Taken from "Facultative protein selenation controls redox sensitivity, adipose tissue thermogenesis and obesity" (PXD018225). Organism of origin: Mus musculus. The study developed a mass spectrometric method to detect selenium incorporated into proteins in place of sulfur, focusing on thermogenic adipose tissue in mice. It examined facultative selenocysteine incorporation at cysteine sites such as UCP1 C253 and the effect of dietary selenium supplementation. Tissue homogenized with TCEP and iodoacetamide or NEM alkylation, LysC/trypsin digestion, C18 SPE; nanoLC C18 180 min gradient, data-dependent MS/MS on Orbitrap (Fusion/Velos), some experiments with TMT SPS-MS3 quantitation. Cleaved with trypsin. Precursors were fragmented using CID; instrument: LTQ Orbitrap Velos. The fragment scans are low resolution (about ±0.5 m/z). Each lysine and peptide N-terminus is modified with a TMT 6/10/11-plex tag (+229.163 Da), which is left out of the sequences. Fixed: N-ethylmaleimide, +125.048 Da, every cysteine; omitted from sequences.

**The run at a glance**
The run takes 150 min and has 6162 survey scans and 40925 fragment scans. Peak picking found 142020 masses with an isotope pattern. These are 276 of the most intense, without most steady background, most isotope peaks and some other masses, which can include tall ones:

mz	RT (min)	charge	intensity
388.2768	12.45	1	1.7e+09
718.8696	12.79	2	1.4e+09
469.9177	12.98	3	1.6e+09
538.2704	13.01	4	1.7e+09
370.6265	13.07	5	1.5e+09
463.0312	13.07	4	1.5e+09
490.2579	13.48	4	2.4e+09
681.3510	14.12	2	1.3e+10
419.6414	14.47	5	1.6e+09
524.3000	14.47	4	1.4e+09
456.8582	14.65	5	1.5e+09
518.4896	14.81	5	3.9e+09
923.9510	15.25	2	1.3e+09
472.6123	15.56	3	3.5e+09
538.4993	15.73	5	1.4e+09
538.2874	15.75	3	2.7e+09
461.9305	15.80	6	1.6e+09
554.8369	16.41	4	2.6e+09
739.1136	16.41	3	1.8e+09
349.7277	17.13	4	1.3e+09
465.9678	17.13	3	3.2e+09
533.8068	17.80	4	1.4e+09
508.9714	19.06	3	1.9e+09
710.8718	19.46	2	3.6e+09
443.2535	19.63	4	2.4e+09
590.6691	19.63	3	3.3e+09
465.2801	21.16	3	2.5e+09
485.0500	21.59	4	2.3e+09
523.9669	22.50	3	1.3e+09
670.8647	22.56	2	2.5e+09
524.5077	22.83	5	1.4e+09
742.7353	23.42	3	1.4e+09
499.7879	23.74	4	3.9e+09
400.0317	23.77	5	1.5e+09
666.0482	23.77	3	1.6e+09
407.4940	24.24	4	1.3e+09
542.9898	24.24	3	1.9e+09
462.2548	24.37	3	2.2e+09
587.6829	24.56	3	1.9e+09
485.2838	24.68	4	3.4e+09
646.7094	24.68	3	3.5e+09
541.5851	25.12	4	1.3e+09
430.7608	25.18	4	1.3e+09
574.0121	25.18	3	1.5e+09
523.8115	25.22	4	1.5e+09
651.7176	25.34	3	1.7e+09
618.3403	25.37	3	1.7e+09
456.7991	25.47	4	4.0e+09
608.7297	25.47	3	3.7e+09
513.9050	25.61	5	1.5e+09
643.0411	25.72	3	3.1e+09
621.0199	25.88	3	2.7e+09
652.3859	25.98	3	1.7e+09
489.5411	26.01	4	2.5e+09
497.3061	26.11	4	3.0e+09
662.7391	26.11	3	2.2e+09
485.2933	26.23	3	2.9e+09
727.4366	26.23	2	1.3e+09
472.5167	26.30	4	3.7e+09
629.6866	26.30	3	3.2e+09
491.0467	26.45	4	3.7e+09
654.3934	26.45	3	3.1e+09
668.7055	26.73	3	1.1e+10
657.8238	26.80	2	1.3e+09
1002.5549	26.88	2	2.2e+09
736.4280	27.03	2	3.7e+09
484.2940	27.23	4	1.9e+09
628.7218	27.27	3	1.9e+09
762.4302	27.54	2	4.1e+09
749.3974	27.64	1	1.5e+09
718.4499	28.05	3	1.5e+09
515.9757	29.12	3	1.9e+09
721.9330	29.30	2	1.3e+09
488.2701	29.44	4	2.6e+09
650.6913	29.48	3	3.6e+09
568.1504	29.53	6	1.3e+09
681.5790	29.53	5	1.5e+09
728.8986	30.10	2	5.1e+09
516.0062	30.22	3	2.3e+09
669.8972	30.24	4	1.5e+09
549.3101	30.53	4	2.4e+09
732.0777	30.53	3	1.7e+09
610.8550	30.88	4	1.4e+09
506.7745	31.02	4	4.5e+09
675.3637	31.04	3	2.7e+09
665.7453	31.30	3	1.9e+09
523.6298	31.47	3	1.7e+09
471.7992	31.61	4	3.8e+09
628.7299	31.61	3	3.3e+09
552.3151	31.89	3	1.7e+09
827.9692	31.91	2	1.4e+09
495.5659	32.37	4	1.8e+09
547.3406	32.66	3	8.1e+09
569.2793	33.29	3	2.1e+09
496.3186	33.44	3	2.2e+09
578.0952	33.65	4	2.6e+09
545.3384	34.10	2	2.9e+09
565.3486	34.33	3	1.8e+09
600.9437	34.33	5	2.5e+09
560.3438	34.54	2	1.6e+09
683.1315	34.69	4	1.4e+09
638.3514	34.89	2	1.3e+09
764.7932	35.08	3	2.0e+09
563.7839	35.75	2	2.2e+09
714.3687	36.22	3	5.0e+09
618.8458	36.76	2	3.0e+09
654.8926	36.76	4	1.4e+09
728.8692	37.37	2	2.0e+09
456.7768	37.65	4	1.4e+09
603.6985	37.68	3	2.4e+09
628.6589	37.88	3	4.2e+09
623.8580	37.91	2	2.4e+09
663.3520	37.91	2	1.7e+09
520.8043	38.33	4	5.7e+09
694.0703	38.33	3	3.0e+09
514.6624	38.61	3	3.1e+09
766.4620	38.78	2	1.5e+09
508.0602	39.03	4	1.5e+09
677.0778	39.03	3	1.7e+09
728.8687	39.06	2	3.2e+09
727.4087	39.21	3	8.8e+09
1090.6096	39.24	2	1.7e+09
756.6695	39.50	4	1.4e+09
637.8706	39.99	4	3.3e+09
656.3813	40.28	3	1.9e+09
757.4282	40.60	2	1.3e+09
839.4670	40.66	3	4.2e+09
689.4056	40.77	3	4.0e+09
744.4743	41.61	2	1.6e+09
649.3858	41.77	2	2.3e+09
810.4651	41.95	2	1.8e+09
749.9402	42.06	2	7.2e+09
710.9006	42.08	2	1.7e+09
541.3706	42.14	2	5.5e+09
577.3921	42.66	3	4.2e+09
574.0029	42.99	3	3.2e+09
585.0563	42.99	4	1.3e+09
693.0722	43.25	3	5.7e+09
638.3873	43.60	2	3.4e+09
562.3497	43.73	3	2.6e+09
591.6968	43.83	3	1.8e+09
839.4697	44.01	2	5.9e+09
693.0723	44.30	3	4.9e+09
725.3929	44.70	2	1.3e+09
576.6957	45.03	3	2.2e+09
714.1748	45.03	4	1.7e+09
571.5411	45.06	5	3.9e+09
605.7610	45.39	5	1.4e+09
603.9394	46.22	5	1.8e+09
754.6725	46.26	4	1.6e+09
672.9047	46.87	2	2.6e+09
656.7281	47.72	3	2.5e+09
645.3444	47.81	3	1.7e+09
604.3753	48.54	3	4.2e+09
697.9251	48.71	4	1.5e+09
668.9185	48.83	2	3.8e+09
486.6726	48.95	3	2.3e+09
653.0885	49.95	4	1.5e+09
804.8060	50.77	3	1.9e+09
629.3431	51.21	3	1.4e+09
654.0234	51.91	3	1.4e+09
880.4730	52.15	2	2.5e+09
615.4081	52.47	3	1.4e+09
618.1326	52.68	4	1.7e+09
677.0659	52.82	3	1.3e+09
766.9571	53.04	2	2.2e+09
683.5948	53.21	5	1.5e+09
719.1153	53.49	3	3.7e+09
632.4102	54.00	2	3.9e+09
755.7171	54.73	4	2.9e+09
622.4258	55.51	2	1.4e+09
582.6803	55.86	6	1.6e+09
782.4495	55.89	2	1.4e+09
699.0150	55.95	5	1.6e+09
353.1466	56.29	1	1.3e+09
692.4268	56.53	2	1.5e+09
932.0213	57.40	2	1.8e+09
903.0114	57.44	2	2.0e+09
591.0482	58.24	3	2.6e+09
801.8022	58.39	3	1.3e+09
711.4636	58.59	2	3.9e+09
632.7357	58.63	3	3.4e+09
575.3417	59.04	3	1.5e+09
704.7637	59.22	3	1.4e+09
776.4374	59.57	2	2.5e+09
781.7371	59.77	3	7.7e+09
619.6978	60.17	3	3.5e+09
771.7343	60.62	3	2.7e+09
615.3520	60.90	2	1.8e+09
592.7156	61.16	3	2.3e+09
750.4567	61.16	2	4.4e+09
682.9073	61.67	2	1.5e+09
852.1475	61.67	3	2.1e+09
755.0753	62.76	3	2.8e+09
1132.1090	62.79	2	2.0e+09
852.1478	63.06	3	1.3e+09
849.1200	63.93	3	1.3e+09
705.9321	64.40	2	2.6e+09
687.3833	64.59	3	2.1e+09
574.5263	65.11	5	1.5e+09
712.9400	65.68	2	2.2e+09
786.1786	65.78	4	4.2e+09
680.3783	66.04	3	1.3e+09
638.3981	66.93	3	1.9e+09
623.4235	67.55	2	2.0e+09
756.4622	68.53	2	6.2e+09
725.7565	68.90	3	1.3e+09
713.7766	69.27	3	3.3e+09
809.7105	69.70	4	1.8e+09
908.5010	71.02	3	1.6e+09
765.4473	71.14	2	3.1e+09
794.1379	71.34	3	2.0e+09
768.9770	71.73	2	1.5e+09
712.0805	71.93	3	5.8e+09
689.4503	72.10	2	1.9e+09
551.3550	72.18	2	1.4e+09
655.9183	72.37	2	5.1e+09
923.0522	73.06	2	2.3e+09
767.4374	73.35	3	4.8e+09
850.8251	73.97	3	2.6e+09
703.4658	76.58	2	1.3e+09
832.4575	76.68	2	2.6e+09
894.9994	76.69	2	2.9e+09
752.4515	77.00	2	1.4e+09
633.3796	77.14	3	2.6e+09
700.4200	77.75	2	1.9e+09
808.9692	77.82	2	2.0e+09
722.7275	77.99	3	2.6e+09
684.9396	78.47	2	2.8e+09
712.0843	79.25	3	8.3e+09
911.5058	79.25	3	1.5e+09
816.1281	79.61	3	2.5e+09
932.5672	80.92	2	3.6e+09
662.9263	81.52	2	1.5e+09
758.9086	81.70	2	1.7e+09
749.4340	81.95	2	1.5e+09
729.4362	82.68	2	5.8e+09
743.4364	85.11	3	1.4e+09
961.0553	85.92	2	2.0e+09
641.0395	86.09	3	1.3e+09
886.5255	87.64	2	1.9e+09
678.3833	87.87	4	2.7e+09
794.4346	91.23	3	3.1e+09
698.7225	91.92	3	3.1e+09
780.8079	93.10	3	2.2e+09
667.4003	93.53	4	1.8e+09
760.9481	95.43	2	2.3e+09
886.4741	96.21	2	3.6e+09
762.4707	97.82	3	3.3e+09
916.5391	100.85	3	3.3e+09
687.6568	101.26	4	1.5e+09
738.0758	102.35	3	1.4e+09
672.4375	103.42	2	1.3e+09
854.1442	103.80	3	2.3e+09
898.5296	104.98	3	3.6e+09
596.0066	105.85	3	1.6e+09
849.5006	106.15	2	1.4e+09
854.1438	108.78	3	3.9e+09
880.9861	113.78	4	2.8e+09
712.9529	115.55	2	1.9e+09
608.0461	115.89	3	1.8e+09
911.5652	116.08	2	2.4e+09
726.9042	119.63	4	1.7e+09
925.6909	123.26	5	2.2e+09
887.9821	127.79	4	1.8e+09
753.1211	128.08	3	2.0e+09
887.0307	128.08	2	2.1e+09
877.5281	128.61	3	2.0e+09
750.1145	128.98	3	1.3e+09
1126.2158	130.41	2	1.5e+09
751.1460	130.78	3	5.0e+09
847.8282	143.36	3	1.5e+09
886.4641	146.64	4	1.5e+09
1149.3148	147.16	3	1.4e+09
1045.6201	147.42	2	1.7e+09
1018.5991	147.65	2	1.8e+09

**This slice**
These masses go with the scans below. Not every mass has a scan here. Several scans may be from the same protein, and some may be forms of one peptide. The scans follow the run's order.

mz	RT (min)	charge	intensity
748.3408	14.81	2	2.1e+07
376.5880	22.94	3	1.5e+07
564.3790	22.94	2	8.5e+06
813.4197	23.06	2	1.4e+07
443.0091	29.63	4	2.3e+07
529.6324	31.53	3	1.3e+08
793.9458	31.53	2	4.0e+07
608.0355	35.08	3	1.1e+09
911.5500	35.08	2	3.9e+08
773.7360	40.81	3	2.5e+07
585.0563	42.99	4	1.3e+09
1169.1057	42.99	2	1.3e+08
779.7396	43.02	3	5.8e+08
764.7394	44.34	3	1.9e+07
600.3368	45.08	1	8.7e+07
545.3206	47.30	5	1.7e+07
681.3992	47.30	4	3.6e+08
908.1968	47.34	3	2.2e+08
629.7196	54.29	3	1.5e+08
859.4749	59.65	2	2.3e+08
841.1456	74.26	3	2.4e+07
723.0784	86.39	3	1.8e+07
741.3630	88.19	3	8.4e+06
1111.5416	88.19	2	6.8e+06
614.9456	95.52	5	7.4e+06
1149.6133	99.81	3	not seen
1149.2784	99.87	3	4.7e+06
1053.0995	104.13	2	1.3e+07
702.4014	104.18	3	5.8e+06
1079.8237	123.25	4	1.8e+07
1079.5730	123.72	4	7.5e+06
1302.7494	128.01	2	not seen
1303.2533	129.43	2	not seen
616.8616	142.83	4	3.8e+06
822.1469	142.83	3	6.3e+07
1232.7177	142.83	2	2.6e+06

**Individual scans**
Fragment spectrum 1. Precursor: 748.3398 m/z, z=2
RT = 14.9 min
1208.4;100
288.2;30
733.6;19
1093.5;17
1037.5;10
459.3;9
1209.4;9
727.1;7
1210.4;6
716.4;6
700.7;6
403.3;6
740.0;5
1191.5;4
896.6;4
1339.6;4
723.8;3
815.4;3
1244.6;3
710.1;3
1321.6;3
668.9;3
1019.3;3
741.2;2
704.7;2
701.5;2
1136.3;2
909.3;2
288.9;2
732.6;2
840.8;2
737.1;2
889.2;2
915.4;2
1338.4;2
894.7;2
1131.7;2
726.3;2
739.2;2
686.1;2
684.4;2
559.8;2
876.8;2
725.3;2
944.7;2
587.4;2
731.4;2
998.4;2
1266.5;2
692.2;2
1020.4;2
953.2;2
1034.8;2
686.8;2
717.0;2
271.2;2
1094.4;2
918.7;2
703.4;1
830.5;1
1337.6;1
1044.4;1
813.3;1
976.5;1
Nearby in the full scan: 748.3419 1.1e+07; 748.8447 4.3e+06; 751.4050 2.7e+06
Annotation: 288.2 (y_2); 403.3 (y_3); 909.3 (y_6); 1037.5 (y_7); 459.3 (b_2); 815.4 (b_4); 1093.5 (b_6); 1208.4 (b_7); 1321.6 (b_8); 1191.5 (b_7-NH3); 1094.4 (b_6+i); 1209.4 (b_7+i)
Hits:
#1 NDQCYDDIR (prob. 99%)

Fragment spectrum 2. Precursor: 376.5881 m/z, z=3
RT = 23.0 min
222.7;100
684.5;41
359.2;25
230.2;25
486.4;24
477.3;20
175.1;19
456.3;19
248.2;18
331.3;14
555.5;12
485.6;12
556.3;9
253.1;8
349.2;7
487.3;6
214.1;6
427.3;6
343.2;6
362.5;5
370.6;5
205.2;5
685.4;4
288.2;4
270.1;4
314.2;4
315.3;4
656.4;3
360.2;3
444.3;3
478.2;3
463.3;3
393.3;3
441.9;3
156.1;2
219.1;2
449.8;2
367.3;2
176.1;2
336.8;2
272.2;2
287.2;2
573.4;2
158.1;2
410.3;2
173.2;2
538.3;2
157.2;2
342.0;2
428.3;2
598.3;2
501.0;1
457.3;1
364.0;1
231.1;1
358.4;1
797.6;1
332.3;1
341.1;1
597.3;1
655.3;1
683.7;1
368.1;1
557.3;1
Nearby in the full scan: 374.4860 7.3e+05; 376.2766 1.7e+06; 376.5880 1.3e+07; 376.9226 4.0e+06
Annotation: 175.1 (y_1); 331.3 (y_2); 444.3 (y_3); 222.7 (y_3²⁺); 393.3 (y_6²⁺); 343.2 (b_1); 456.3 (b_2); 555.5 (b_3); 684.5 (b_4); 477.3 (b_6²⁺); 314.2 (y_2-NH3); 427.3 (y_3-NH3); 428.3 (y_3-NH3+i); 457.3 (b_2+i); 685.4 (b_4+i)
Hits:
#1 LIVELRR (prob. 90%)

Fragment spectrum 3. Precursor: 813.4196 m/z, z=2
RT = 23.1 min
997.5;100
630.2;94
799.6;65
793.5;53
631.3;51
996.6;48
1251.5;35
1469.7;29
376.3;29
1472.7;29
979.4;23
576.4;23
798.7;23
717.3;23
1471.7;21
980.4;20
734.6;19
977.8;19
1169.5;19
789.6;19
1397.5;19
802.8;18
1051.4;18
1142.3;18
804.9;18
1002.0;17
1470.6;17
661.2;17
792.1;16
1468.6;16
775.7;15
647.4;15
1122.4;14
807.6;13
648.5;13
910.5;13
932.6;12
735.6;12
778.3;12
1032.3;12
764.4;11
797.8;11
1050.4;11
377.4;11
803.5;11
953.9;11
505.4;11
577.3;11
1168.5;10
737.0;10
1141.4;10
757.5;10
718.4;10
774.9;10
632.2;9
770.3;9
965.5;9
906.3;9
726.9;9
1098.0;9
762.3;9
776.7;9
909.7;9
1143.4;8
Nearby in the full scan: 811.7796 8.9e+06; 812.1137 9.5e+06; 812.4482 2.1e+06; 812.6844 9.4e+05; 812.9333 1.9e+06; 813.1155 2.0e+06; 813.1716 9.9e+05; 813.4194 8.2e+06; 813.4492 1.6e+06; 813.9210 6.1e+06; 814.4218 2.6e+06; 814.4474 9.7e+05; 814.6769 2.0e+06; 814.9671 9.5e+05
Annotation: 376.3 (y_1); 505.4 (y_2); 576.4 (y_3); 647.4 (y_4); 909.7 (y_6); 996.6 (y_7); 1168.5 (y_9); 630.2 (b_3); 717.3 (b_4); 979.4 (b_6); 1050.4 (b_7); 577.3 (y_3+i); 631.3 (b_3+i); 718.4 (b_4+i)
Hits:
#1 CGDSVYAAEK (prob. 99%)

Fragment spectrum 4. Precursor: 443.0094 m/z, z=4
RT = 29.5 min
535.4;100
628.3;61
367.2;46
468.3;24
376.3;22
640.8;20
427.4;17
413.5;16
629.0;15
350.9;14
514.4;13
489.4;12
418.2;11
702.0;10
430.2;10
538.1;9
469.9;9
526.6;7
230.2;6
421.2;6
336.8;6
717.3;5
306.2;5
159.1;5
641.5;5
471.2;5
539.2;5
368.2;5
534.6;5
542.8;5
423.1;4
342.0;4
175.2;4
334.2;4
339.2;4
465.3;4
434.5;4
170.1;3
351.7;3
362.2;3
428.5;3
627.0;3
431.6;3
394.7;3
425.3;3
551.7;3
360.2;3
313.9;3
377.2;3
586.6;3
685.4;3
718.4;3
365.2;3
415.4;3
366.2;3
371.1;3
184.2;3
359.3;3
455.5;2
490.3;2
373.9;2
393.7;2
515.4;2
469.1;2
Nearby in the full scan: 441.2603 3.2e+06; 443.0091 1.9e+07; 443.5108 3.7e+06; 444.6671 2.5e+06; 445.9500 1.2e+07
Annotation: 376.3 (y_1); 489.4 (y_2); 685.4 (y_4); 535.4 (y_6²⁺); 628.3 (y_7²⁺); 702.0 (y_8²⁺); 468.3 (y_8³⁺); 367.2 (b_1); 514.4 (b_2); 350.9 (b_3²⁺); 640.8 (b_7²⁺); 339.2 (a_1); 159.1 (imm(W)); 368.2 (b_1+i); 377.2 (y_1+i); 490.3 (y_2+i); 515.4 (b_2+i)
Hits:
#1 HFWCRPVIK (prob. 99%)

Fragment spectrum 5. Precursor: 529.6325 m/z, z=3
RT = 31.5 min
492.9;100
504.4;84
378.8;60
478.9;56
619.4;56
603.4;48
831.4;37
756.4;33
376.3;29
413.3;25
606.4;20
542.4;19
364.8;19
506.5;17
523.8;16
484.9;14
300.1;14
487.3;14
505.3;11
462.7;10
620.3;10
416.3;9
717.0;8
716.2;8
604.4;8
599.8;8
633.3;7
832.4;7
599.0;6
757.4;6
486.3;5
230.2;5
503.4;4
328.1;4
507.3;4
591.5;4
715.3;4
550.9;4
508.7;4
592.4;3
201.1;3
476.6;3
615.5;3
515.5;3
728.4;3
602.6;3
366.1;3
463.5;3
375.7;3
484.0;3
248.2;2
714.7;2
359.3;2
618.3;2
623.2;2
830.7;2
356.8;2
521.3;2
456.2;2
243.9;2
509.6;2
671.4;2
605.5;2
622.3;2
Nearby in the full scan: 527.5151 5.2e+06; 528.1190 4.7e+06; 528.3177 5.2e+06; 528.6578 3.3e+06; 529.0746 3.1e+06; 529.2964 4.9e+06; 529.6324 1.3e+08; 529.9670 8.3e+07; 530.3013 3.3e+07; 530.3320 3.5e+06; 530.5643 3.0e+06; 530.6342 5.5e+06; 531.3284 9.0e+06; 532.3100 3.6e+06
Annotation: 376.3 (y_1); 504.4 (y_2); 603.4 (y_3); 831.4 (y_4); 416.3 (y_4²⁺); 484.9 (y_5²⁺); 619.4 (b_3); 756.4 (b_4); 378.8 (b_4²⁺); 492.9 (b_5²⁺); 542.4 (b_6²⁺); 606.4 (b_7²⁺); 487.3 (y_2-NH3); 591.5 (a_3); 523.8 (precursor-H2O³⁺); 505.3 (y_2+i); 604.4 (y_3+i); 620.3 (b_3+i); 757.4 (b_4+i); 832.4 (y_4+i)
Hits:
#1 EFLHCVQK (prob. 99%)

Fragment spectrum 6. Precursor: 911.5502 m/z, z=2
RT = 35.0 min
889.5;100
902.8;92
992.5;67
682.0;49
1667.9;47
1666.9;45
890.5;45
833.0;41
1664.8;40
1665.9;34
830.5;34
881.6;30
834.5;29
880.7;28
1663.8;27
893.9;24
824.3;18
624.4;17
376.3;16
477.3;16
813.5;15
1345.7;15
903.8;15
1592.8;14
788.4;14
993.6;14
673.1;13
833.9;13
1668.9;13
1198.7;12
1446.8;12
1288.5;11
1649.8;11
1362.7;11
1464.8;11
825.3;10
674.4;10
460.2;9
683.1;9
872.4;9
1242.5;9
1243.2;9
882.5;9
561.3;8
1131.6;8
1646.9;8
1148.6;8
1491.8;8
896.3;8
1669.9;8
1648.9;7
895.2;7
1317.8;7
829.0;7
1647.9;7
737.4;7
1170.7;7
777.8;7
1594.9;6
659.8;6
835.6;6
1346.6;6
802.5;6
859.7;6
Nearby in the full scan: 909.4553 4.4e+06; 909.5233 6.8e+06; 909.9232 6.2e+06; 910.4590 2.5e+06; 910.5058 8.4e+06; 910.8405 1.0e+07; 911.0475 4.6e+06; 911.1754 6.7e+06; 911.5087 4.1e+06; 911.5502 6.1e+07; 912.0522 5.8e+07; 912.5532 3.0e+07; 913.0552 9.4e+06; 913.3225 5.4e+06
Annotation: 376.3 (y_1); 477.3 (y_2); 624.4 (y_3); 737.4 (y_4); 824.3 (y_5); 992.5 (y_7); 1148.6 (y_8); 1362.7 (y_10); 682.0 (y_10²⁺); 1491.8 (y_11); 460.2 (b_2); 561.3 (b_3); 674.4 (b_4); 830.5 (b_5); 1198.7 (b_9); 1345.7 (b_10); 1446.8 (b_11); 1131.6 (y_8-NH3); 813.5 (b_5-NH3); 802.5 (a_5); 1170.7 (a_9); 1317.8 (a_10); 902.8 (precursor-H2O²⁺); 825.3 (y_5+i); 993.6 (y_7+i); 1346.6 (b_10+i)
Hits:
#1 TETIRPASIFTK (prob. 99%)

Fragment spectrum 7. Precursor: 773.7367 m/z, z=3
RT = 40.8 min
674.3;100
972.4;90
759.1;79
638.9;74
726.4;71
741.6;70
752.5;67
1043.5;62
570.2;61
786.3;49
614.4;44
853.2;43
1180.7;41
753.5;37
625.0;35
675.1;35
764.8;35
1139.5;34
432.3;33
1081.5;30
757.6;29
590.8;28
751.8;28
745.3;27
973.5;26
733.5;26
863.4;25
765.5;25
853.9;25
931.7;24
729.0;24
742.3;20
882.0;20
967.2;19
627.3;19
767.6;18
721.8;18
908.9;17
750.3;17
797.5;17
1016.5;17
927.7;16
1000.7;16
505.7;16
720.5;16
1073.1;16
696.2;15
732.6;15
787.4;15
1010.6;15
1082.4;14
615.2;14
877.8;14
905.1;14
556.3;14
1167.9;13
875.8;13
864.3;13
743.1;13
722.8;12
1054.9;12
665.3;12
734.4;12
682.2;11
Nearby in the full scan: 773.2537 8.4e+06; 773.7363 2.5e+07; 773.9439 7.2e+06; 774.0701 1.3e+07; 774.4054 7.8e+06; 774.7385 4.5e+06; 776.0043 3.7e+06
Annotation: 614.4 (y_6); 786.3 (y_8); 972.4 (y_9); 1043.5 (y_10); 1180.7 (y_11); 590.8 (y_11²⁺); 729.0 (y_13²⁺); 797.5 (y_14²⁺); 556.3 (b_4); 627.3 (b_5); 726.4 (b_6); 863.4 (b_7); 432.3 (b_7²⁺); 1010.6 (b_8); 1139.5 (b_9); 570.2 (b_9²⁺); 638.9 (b_10²⁺); 674.3 (b_11²⁺); 853.2 (b_14²⁺); 882.0 (b_15²⁺); 931.7 (b_16²⁺); 967.2 (b_17²⁺); 1016.5 (b_18²⁺); 1073.1 (b_19²⁺); 665.3 (b_11-H2O²⁺ or y_19³⁺); 615.2 (y_6+i); 787.4 (y_8+i); 864.3 (b_7+i); 973.5 (y_9+i)
Hits:
#1 D(-18.01)GTAAVHFEHAWGDGVAVLR (prob. 50%)
#2 DGT(-18.01)AAVHFEHAWGDGVAVLR (prob. 30%)
#3 none of these (prob. 20%)

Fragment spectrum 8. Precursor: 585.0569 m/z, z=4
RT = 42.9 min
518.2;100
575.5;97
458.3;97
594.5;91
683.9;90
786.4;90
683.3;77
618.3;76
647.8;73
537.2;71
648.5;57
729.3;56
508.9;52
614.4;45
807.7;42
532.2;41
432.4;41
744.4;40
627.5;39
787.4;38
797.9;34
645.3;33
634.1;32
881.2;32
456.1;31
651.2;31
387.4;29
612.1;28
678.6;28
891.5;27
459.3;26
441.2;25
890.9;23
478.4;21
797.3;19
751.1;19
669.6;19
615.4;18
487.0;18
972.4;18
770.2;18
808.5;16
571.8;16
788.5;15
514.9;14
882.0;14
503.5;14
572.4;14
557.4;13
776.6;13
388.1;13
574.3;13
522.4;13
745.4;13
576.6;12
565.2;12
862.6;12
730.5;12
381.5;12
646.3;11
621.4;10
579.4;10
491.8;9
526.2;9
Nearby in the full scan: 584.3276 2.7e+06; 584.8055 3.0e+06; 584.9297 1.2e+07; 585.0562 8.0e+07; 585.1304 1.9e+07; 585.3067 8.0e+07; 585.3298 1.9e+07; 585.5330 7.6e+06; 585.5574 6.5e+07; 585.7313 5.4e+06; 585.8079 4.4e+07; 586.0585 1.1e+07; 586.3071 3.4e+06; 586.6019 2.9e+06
Annotation: 458.3 (y_4); 557.4 (y_5); 614.4 (y_6); 786.4 (y_8); 972.4 (y_9); 522.4 (y_10²⁺); 797.3 (y_14²⁺); 532.2 (y_14³⁺); 574.3 (b_4); 645.3 (b_5); 744.4 (b_6); 514.9 (b_8²⁺); 579.4 (b_9²⁺); 647.8 (b_10²⁺); 683.3 (b_11²⁺); 776.6 (b_12²⁺); 518.2 (b_12³⁺); 537.2 (b_13³⁺); 862.6 (b_14²⁺); 575.5 (b_14³⁺); 890.9 (b_15²⁺); 594.5 (b_15³⁺); 651.2 (b_17³⁺); 441.2 (y_4-NH3 or b_7²⁺); 729.3 (y_7 or y_13²⁺); 459.3 (y_4+i); 615.4 (y_6+i); 646.3 (b_5+i); 745.4 (b_6+i); 787.4 (y_8+i)
Hits:
#1 DGTAAVHFEHAWGDGVAVLR (prob. 99%)

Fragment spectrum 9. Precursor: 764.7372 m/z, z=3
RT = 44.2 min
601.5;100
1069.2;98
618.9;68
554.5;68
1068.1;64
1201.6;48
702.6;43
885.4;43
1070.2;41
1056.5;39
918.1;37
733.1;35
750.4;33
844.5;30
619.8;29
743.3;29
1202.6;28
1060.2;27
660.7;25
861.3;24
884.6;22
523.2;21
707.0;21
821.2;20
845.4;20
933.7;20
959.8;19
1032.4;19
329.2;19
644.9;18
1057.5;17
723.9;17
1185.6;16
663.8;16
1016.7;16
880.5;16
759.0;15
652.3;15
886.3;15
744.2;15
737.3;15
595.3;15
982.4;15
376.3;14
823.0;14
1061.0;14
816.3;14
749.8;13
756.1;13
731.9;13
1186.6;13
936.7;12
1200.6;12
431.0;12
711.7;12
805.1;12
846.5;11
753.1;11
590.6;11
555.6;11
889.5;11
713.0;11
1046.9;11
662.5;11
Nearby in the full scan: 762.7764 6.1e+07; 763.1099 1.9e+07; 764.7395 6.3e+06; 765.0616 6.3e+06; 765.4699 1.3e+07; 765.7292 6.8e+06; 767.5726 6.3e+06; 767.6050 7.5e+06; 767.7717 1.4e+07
Annotation: 376.3 (y_1); 523.2 (y_2); 652.3 (y_3); 880.5 (y_5); 554.5 (y_7²⁺); 618.9 (y_8²⁺); 918.1 (y_14²⁺); 743.3 (b_4); 844.5 (b_5); 1056.5 (b_7); 1185.6 (b_8); 707.0 (b_10²⁺); 821.2 (b_12²⁺); 885.4 (b_13²⁺); 759.0 (precursor-H2O³⁺); 744.2 (b_4+i); 845.4 (b_5+i); 1057.5 (b_7+i); 1186.6 (b_8+i)
Hits:
#1 CATITPDEARVEEFK (prob. 99%)

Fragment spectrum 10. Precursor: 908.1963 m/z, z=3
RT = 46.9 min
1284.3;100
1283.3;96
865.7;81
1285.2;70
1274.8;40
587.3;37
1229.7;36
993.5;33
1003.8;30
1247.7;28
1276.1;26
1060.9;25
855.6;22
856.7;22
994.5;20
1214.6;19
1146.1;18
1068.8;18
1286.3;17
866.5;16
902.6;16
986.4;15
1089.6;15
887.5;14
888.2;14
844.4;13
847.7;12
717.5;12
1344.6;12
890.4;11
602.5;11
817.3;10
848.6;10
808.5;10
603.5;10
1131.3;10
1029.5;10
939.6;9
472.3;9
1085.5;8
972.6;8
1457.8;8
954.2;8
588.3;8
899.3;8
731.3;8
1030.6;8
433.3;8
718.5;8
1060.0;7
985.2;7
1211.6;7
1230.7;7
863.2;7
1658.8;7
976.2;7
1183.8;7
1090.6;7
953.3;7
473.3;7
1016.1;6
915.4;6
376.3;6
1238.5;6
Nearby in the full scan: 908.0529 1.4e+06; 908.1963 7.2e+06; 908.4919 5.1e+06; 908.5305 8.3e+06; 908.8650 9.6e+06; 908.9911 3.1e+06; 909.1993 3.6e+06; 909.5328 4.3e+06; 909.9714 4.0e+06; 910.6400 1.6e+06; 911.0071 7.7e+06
Annotation: 376.3 (y_1); 433.3 (y_2); 717.5 (y_5); 993.5 (y_7); 847.7 (y_10²⁺); 1068.8 (y_14²⁺); 587.3 (b_1); 817.3 (b_3); 1029.5 (b_5); 865.7 (b_8²⁺); 1003.8 (b_10²⁺); 1060.9 (b_11²⁺); 1146.1 (b_13²⁺); 1229.7 (a_6); 588.3 (b_1+i); 994.5 (y_7+i); 1030.6 (b_5+i)
Hits:
#1 KTEVLCKDFENGIGK (prob. 99%)

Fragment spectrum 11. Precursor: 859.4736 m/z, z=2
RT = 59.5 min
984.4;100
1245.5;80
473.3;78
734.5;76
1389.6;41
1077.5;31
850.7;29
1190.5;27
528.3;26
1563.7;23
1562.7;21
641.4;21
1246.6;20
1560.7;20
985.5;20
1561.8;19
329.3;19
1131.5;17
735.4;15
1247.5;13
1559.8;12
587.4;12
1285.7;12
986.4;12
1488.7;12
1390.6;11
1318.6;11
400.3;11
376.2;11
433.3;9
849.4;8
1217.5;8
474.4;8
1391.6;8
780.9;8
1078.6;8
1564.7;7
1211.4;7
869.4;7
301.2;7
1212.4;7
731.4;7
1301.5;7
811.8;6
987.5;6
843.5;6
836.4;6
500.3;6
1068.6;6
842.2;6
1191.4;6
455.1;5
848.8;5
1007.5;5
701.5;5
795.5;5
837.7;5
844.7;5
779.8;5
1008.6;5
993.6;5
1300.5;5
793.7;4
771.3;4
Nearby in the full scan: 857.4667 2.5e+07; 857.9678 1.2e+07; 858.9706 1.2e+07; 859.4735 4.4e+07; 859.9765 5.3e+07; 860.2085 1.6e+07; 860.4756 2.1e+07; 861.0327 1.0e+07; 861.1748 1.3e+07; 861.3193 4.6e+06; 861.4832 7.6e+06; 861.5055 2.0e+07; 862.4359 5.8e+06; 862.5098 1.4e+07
Annotation: 376.2 (y_1); 473.3 (y_2); 587.4 (y_3); 734.5 (y_4); 849.4 (y_5); 1077.5 (y_6); 1190.5 (y_7); 1318.6 (y_8); 1389.6 (y_9); 329.3 (b_1); 400.3 (b_2); 528.3 (b_3); 641.4 (b_4); 869.4 (b_5); 984.4 (b_6); 1131.5 (b_7); 1245.5 (b_8); 1300.5 (y_8-H2O); 1301.5 (y_8-NH3); 301.2 (a_1); 500.3 (a_3); 1217.5 (a_8); 850.7 (precursor-H2O²⁺); 474.4 (y_2+i); 735.4 (y_4+i); 985.5 (b_6+i); 1078.6 (y_6+i); 1191.4 (y_7+i); 1246.6 (b_8+i); 1390.6 (y_9+i)
Hits:
#1 VAQLCDFNPK (prob. 99%)

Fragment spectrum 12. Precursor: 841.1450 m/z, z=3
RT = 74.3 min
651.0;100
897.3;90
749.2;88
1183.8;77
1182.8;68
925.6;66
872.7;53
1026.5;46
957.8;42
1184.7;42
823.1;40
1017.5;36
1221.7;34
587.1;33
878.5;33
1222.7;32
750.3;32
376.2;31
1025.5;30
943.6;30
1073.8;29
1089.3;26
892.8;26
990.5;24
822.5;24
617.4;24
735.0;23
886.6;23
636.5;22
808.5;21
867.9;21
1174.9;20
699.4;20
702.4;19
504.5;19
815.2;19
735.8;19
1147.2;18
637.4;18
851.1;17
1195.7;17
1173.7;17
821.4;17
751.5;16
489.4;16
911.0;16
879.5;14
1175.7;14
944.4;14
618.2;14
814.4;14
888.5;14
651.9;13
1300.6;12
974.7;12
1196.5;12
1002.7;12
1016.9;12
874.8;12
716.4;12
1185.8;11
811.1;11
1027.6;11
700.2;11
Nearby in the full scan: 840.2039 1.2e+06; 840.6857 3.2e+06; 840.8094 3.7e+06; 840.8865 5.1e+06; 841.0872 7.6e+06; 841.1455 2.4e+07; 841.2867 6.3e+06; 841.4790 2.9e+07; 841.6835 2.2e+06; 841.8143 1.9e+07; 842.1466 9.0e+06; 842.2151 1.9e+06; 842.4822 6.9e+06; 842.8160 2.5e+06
Annotation: 376.2 (y_1); 489.4 (y_2); 636.5 (y_3); 821.4 (y_5); 878.5 (y_6); 1025.5 (y_7); 1221.7 (y_9); 911.0 (y_12²⁺); 1089.3 (y_14²⁺); 702.4 (b_3); 815.2 (b_4); 587.1 (b_5²⁺); 1300.6 (b_6); 699.4 (b_7²⁺); 749.2 (b_8²⁺); 822.5 (b_9²⁺); 851.1 (b_10²⁺); 886.6 (b_11²⁺); 943.6 (b_12²⁺); 1016.9 (b_13²⁺); 1073.8 (b_14²⁺); 879.5 (y_6+i); 1222.7 (y_9+i)
Hits:
#1 DCEIKQPVFGANFIK (prob. 99%)

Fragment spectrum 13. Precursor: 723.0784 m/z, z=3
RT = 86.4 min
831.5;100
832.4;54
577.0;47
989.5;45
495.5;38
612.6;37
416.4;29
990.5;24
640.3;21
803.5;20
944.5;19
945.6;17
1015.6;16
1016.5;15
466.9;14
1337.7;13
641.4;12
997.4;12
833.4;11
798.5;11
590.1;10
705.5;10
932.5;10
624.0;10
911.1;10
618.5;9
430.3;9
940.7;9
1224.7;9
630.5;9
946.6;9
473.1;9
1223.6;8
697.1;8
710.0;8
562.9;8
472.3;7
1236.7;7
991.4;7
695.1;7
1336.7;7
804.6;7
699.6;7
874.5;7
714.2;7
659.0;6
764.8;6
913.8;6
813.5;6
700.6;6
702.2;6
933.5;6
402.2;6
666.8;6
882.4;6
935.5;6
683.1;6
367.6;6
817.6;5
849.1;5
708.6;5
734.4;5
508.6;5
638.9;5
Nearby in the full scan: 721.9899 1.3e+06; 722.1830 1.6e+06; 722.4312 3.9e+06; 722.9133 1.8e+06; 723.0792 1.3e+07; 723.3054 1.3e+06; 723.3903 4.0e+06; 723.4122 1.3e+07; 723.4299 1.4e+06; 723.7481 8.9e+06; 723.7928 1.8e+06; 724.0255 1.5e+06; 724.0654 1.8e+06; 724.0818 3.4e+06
Annotation: 803.5 (y_7); 402.2 (y_7²⁺); 989.5 (y_8); 495.5 (y_8²⁺); 1223.6 (y_10); 612.6 (y_10²⁺); 734.4 (y_12²⁺); 944.5 (b_4); 473.1 (b_4²⁺); 590.1 (b_6²⁺); 940.7 (b_12²⁺); 997.4 (b_13²⁺); 804.6 (y_7+i); 990.5 (y_8+i)
Hits:
#1 LKEDHPWMVVEGIR (prob. 85%)
#2 none of these (prob. 15%)

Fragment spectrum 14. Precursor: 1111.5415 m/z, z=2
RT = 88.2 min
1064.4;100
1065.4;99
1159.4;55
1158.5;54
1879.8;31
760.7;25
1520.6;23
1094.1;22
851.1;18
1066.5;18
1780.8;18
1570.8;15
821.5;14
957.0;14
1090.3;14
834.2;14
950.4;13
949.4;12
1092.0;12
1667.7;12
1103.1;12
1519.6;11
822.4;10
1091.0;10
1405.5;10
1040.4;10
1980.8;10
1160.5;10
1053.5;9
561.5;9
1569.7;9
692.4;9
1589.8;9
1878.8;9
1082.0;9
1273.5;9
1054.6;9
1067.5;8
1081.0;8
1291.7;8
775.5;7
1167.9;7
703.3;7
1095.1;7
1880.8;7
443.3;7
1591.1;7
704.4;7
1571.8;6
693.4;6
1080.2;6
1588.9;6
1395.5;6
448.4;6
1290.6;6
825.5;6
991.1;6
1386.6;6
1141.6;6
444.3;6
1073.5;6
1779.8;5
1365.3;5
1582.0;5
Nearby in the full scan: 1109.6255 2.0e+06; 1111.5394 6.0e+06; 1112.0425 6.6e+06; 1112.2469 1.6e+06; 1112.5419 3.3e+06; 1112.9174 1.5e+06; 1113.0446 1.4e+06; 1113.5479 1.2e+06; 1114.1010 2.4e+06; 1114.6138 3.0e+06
Annotation: 443.3 (y_4); 703.3 (y_6); 1158.5 (y_10); 1273.5 (y_11); 448.4 (b_2); 692.4 (b_4); 821.5 (b_5); 949.4 (b_6); 1064.4 (b_7); 1290.6 (b_9); 1519.6 (b_11); 1779.8 (b_13); 1878.8 (b_14); 1141.6 (y_10-NH3); 1386.6 (b_10-H2O)
Hits:
#1 AFLMEQDPENDFLVTSH (prob. 99%)

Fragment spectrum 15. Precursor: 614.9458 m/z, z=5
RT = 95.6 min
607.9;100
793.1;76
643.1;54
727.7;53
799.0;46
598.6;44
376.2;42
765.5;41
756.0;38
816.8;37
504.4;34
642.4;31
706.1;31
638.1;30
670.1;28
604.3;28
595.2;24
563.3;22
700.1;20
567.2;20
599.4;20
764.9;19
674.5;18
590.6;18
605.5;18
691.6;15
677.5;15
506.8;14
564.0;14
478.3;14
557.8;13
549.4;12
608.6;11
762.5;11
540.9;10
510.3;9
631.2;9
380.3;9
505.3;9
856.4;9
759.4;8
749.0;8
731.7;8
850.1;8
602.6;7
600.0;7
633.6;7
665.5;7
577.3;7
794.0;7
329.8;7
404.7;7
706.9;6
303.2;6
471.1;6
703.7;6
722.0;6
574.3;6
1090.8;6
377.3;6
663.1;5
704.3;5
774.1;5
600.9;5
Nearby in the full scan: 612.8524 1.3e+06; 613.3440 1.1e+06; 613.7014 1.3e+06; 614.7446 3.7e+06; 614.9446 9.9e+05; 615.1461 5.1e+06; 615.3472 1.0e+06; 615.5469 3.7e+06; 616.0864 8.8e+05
Annotation: no ion series assigned
Hits: no confident match

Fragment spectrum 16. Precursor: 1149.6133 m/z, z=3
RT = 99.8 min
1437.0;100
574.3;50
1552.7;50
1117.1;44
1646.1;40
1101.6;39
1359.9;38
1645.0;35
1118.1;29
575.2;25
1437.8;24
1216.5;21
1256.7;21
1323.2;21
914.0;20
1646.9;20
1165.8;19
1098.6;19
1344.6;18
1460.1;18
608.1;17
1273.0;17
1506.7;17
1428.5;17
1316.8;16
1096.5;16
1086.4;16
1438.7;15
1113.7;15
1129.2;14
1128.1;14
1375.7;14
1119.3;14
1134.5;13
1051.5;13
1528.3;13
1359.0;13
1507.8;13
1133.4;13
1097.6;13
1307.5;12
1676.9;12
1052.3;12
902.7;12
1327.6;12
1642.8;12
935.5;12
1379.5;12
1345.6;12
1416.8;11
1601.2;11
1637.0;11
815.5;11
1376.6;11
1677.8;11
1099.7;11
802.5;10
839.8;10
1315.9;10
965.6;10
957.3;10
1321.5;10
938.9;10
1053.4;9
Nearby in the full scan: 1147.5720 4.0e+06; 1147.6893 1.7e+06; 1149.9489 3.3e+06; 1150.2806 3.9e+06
Annotation: 574.3 (y_5); 802.5 (y_7); 1375.7 (y_10); 1506.7 (y_11); 1676.9 (y_13); 1051.5 (y_17²⁺); 1165.8 (y_18²⁺); 1216.5 (y_19²⁺); 1273.0 (y_20²⁺); 1359.9 (y_22²⁺); 1460.1 (y_24²⁺); 1552.7 (y_26²⁺); 815.5 (b_6); 1344.6 (b_10); 914.0 (b_15²⁺); 1379.5 (b_21²⁺); 1437.0 (b_22²⁺); 1601.2 (b_25²⁺); 1098.6 (b_9-H2O); 1327.6 (b_10-NH3); 575.2 (y_5+i); 1099.7 (b_9-H2O+i); 1345.6 (b_10+i); 1376.6 (y_10+i); 1507.8 (y_11+i); 1677.8 (y_13+i)
Hits:
#1 IGQSLSSLTCPAEQGIMSEKLDSLQAR via the M+1 peak (prob. 80%)
#2 IGQSLSSLTCPAEQ(+0.98)GIMSEKLDSLQAR (prob. 15%)

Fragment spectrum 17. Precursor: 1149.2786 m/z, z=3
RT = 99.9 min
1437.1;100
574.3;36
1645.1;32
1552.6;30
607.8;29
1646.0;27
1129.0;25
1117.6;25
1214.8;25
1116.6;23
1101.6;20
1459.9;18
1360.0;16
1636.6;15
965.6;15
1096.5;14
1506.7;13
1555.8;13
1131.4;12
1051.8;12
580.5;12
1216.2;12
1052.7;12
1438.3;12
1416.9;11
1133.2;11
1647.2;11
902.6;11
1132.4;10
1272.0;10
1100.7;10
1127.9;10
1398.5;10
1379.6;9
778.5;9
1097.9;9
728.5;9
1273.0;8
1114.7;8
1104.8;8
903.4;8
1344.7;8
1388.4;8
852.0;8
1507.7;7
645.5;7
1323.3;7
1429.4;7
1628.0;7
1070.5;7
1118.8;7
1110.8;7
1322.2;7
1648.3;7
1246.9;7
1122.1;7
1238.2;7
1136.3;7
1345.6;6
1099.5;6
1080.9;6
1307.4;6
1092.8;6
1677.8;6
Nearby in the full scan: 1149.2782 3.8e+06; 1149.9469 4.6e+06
Annotation: 574.3 (y_5); 580.5 (y_8²⁺); 1506.7 (y_11); 1051.8 (y_17²⁺); 1216.2 (y_19²⁺); 1360.0 (y_22²⁺); 1459.9 (y_24²⁺); 1552.6 (y_26²⁺); 728.5 (b_5); 902.6 (b_7); 1116.6 (b_9); 1344.7 (b_10); 1379.6 (b_21²⁺); 1437.1 (b_22²⁺); 1636.6 (b_26²⁺); 1099.5 (b_9-NH3); 1070.5 (b_18-H2O²⁺); 1345.6 (b_10+i); 1507.7 (y_11+i)
Hits:
#1 IGQSLSSLTCPAEQGIMSEKLDSLQAR (prob. 99%)

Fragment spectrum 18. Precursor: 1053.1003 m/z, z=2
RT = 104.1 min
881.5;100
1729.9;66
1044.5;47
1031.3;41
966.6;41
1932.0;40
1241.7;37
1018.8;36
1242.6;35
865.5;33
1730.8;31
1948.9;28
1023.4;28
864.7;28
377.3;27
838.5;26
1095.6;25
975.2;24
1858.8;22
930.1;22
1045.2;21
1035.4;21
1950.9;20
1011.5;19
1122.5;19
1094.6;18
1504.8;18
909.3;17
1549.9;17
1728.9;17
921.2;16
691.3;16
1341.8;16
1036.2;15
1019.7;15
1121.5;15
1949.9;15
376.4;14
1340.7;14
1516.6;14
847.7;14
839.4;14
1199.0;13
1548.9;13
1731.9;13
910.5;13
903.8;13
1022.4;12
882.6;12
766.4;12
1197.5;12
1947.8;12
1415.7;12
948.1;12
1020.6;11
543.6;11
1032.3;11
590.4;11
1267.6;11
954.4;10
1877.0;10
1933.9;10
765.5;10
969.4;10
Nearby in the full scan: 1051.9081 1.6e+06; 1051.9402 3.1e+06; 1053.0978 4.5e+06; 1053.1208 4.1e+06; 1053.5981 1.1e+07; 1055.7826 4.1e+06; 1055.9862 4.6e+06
Annotation: 376.4 (y_1); 590.4 (y_3); 691.3 (y_4); 838.5 (y_5); 1094.6 (y_8); 1241.7 (y_9); 1340.7 (y_10); 1728.9 (y_13); 377.3 (b_1); 765.5 (b_4); 1011.5 (b_6); 1267.6 (b_9); 1729.9 (b_13); 1044.5 (precursor-H2O²⁺); 839.4 (y_5+i); 1242.6 (y_9+i); 1730.8 (b_13+i)
Hits:
#1 FPQYVFGQAFTTLK (prob. 99%)

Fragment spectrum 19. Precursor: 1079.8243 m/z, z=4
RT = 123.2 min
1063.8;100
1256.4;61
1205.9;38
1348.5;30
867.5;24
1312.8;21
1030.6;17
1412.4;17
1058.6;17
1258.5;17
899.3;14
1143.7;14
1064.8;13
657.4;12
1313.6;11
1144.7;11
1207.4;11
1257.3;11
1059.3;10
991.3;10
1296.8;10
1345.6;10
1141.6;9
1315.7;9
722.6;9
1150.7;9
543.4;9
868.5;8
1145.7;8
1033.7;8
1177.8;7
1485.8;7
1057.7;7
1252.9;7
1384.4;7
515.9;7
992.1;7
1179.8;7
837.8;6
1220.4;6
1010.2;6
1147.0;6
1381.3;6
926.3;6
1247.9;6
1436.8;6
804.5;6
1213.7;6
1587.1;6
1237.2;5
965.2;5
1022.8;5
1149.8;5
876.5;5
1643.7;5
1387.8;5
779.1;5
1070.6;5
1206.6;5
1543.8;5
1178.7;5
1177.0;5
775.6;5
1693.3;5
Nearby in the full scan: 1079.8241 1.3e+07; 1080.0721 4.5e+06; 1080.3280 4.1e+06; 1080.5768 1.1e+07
Annotation: 722.6 (y_10²⁺); 965.2 (y_14²⁺); 1033.7 (y_15²⁺); 1141.6 (y_17²⁺); 1205.9 (y_19²⁺); 1256.4 (y_20²⁺); 1312.8 (y_21²⁺); 1348.5 (y_22²⁺); 899.3 (y_22³⁺); 1412.4 (y_24²⁺); 1485.8 (y_25²⁺); 1543.8 (y_26²⁺); 1587.1 (y_27²⁺); 1058.6 (y_27³⁺); 1296.8 (y_33³⁺); 543.4 (b_3); 657.4 (b_4); 867.5 (b_6); 1030.6 (b_7); 1143.7 (b_8); 1345.6 (b_10); 1436.8 (b_25²⁺); 1258.5 (b_22²⁺ or y_32³⁺); 868.5 (b_6+i); 1144.7 (b_8+i)
Hits:
#1 VVDNPIYLSDM(+15.99)GAALTGAESHELQDVLEETNILKR via the M+1 peak (prob. 90%)

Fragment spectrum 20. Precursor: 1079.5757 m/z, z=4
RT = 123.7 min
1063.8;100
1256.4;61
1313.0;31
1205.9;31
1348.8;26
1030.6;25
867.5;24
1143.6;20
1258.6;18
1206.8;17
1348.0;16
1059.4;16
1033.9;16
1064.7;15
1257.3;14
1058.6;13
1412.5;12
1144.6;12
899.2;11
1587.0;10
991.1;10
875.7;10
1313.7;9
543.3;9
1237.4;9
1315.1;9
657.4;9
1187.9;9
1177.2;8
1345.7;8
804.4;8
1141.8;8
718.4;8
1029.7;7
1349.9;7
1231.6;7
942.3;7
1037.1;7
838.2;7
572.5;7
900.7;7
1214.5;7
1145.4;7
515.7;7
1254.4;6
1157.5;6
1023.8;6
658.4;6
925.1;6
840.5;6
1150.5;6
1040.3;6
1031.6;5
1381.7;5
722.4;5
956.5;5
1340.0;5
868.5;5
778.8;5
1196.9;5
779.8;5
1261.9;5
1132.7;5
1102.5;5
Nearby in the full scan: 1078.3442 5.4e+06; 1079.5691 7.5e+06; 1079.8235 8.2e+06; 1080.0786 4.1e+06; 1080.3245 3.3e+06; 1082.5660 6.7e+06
Annotation: 1102.5 (y_7); 1231.6 (y_8); 722.4 (y_10²⁺); 900.7 (y_13²⁺); 1033.9 (y_15²⁺); 1141.8 (y_17²⁺); 1177.2 (y_18²⁺); 1205.9 (y_19²⁺); 1256.4 (y_20²⁺); 1313.0 (y_21²⁺); 875.7 (y_21³⁺); 1348.0 (y_22²⁺); 899.2 (y_22³⁺); 1412.5 (y_24²⁺); 991.1 (y_25³⁺); 1587.0 (y_27²⁺); 1058.6 (y_27³⁺); 543.3 (b_3); 657.4 (b_4); 867.5 (b_6); 1030.6 (b_7); 1143.6 (b_8); 1345.7 (b_10); 1315.1 (b_23²⁺); 1132.7 (y_17-H2O²⁺); 1258.6 (b_22²⁺ or y_32³⁺); 868.5 (b_6+i); 1031.6 (b_7+i); 1144.6 (b_8+i)
Hits:
#1 VVDNPIYLSDM(+15.99)GAALTGAESHELQDVLEETNILKR (prob. 99%)

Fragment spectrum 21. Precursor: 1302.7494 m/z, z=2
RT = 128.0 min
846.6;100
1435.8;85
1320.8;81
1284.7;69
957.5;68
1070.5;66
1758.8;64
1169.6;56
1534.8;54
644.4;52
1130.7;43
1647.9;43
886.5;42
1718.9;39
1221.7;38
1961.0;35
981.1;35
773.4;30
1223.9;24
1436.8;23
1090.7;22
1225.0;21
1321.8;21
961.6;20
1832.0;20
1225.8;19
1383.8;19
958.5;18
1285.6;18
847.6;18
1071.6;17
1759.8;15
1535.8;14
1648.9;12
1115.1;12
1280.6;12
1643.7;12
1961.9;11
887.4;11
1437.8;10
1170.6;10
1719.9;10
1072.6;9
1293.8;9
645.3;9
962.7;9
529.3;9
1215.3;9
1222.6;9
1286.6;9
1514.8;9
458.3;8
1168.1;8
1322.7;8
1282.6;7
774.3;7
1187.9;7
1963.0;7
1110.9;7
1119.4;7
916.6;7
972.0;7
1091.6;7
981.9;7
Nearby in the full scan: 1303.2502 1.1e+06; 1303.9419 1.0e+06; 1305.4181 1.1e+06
Annotation: 846.6 (y_3); 961.6 (y_4); 1090.7 (y_5); 1221.7 (y_6); 1320.8 (y_7); 1435.8 (y_8); 1534.8 (y_9); 1647.9 (y_10); 1718.9 (y_11); 1832.0 (y_12); 916.6 (y_12²⁺); 1961.0 (y_13); 981.1 (y_13²⁺); 1130.7 (y_16²⁺); 458.3 (b_2); 529.3 (b_3); 644.4 (b_4); 773.4 (b_5); 886.5 (b_6); 957.5 (b_7); 1070.5 (b_8); 1169.6 (b_9); 1284.7 (b_10); 1383.8 (b_11); 1514.8 (b_12); 1643.7 (b_13); 1758.8 (b_14); 1115.1 (b_16²⁺); 972.0 (y_13-H2O²⁺); 1293.8 (precursor-H2O²⁺); 645.3 (b_4+i); 774.3 (b_5+i); 847.6 (y_3+i); 887.4 (b_6+i); 958.5 (b_7+i); 962.7 (y_4+i); 1071.6 (b_8+i); 1091.6 (y_5+i); 1170.6 (b_9+i); 1222.6 (y_6+i); 1285.6 (b_10+i); 1321.8 (y_7+i); 1436.8 (y_8+i); 1535.8 (y_9+i); 1648.9 (y_10+i); 1719.9 (y_11+i); 1759.8 (b_14+i); 1961.9 (y_13+i)
Hits:
#1 DLADELALVDVMEDKLK (prob. 99%)

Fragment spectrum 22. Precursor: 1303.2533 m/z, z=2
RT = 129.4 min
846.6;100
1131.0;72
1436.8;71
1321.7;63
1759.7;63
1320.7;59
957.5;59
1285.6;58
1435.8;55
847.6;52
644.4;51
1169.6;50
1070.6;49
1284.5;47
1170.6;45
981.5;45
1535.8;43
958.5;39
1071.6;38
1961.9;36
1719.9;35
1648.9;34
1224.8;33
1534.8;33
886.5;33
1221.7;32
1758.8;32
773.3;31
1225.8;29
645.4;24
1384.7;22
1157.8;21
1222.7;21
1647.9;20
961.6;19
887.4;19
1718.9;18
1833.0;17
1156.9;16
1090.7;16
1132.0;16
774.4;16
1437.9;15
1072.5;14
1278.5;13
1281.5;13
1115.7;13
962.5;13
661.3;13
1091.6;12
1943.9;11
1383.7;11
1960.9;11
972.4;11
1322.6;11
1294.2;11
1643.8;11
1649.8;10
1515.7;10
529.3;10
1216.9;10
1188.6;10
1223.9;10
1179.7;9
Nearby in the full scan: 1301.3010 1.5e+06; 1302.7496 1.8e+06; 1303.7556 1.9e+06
Annotation: 846.6 (y_3); 961.6 (y_4); 1090.7 (y_5); 1221.7 (y_6); 1320.7 (y_7); 1435.8 (y_8); 1534.8 (y_9); 1647.9 (y_10); 1718.9 (y_11); 981.5 (y_13²⁺); 1131.0 (y_16²⁺); 529.3 (b_3); 644.4 (b_4); 773.3 (b_5); 886.5 (b_6); 957.5 (b_7); 1070.6 (b_8); 1169.6 (b_9); 1284.5 (b_10); 1383.7 (b_11); 1643.8 (b_13); 1758.8 (b_14); 645.4 (b_4+i); 774.4 (b_5+i); 847.6 (y_3+i); 887.4 (b_6+i); 958.5 (b_7+i); 962.5 (y_4+i); 1071.6 (b_8+i); 1091.6 (y_5+i); 1170.6 (b_9+i); 1222.7 (y_6+i)
Hits:
#1 DLADELALVDVMEDKLK via the M+1 peak (prob. 99%)

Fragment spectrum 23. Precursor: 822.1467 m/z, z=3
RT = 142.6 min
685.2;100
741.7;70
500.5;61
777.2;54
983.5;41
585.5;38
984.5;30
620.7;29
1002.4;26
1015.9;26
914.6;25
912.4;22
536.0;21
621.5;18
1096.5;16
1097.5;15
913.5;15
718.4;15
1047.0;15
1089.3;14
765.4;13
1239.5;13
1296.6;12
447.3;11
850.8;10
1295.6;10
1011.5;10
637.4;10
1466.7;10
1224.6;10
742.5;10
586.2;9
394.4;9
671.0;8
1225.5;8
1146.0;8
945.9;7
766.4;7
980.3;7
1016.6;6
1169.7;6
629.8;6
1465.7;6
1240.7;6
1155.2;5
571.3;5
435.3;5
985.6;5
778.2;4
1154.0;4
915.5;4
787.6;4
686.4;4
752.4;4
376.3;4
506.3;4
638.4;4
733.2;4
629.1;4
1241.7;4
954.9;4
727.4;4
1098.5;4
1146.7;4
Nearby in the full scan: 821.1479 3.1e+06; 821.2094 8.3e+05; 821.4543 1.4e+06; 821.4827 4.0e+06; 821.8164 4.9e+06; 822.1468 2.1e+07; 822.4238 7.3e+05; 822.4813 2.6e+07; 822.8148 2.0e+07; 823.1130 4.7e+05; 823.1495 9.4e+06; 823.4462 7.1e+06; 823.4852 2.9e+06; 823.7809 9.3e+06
Annotation: 435.3 (y_3); 506.3 (y_4); 637.4 (y_5); 765.4 (y_6); 912.4 (y_7); 983.5 (y_8); 1096.5 (y_9); 1224.6 (y_10); 1295.6 (y_11); 1465.7 (y_13); 787.6 (b_3); 394.4 (b_3²⁺); 500.5 (b_5²⁺); 536.0 (b_6²⁺); 1169.7 (b_7); 585.5 (b_7²⁺); 620.7 (b_8²⁺); 685.2 (b_9²⁺); 741.7 (b_10²⁺); 777.2 (b_11²⁺); 850.8 (b_12²⁺); 914.6 (b_13²⁺); 980.3 (b_14²⁺); 1015.9 (b_15²⁺); 1089.3 (b_16²⁺); 1146.0 (b_17²⁺); 638.4 (y_5+i); 766.4 (y_6+i); 913.5 (y_7+i); 984.5 (y_8+i); 1225.5 (y_10+i)
Hits:
#1 KLSPDAVAQLAFQMAFLR (prob. 99%)

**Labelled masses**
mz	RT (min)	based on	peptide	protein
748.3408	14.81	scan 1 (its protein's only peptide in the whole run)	NDQCYDDIR	Coro1c (rests on one peptide)
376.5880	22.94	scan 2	LIVELRR	-
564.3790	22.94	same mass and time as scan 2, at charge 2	LIVELRR	-
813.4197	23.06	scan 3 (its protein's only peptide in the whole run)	CGDSVYAAEK	Csrp2 (rests on one peptide)
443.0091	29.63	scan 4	HFWCRPVIK	Mrpl37
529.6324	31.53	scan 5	EFLHCVQK	Cpt2
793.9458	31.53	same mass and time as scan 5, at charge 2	EFLHCVQK	Cpt2
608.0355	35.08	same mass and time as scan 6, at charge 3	TETIRPASIFTK	Cpt2
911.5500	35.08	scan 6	TETIRPASIFTK	Cpt2
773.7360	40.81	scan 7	D(-18.01)GTAAVHFEHAWGDGVAVLR (site uncertain)	Cpt2
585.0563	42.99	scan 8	DGTAAVHFEHAWGDGVAVLR	Cpt2
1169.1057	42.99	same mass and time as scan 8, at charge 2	DGTAAVHFEHAWGDGVAVLR	Cpt2
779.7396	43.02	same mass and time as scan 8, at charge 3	DGTAAVHFEHAWGDGVAVLR	Cpt2
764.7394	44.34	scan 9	CATITPDEARVEEFK	Idh2
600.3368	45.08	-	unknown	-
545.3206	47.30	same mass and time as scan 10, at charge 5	KTEVLCKDFENGIGK	Cpt2
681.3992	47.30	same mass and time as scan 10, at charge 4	KTEVLCKDFENGIGK	Cpt2
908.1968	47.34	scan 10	KTEVLCKDFENGIGK	Cpt2
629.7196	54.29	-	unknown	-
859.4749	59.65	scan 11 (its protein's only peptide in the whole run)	VAQLCDFNPK	Cltb (rests on one peptide)
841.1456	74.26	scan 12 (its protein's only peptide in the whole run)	DCEIKQPVFGANFIK	Wbp2 (rests on one peptide)
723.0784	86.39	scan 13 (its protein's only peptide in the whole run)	LKEDHPWMVVEGIR	Fsd1 (rests on one peptide)
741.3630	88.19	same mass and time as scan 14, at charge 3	AFLMEQDPENDFLVTSH	Lonp1
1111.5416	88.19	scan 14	AFLMEQDPENDFLVTSH	Lonp1
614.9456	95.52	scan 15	unknown	-
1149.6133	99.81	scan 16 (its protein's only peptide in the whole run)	IGQSLSSLTCPAEQGIMSEKLDSLQAR via the M+1 peak (uncertain)	Macf1 (rests on one peptide)
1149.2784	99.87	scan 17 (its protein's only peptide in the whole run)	IGQSLSSLTCPAEQGIMSEKLDSLQAR	Macf1 (rests on one peptide)
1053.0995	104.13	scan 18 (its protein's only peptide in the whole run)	FPQYVFGQAFTTLK	Ddo (rests on one peptide)
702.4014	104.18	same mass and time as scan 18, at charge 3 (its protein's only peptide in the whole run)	FPQYVFGQAFTTLK	Ddo (rests on one peptide)
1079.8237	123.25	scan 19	VVDNPIYLSDM(+15.99)GAALTGAESHELQDVLEETNILKR via the M+1 peak	Lonp1
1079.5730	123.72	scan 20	VVDNPIYLSDM(+15.99)GAALTGAESHELQDVLEETNILKR	Lonp1
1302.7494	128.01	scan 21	DLADELALVDVMEDKLK	Ldha
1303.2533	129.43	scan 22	DLADELALVDVMEDKLK via the M+1 peak	Ldha
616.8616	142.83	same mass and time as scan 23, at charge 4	KLSPDAVAQLAFQMAFLR	Cpt2
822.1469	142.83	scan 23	KLSPDAVAQLAFQMAFLR	Cpt2
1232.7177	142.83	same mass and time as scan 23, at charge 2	KLSPDAVAQLAFQMAFLR	Cpt2

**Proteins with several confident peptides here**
- Scans 5, 6, 7, 8, 10 and 23: 5 peptides of Carnitine O-palmitoyltransferase 2, mitochondrial (Cpt2, P52825). These scans cover residues 79-93, 363-382, 460-477, 499-510 and 635-642 of its 658 residues.
- Scans 14, 19 and 20: 2 peptides of Lon protease homolog, mitochondrial (Lonp1, Q8CGK3). These scans cover residues 313-347 and 812-828 of its 949 residues.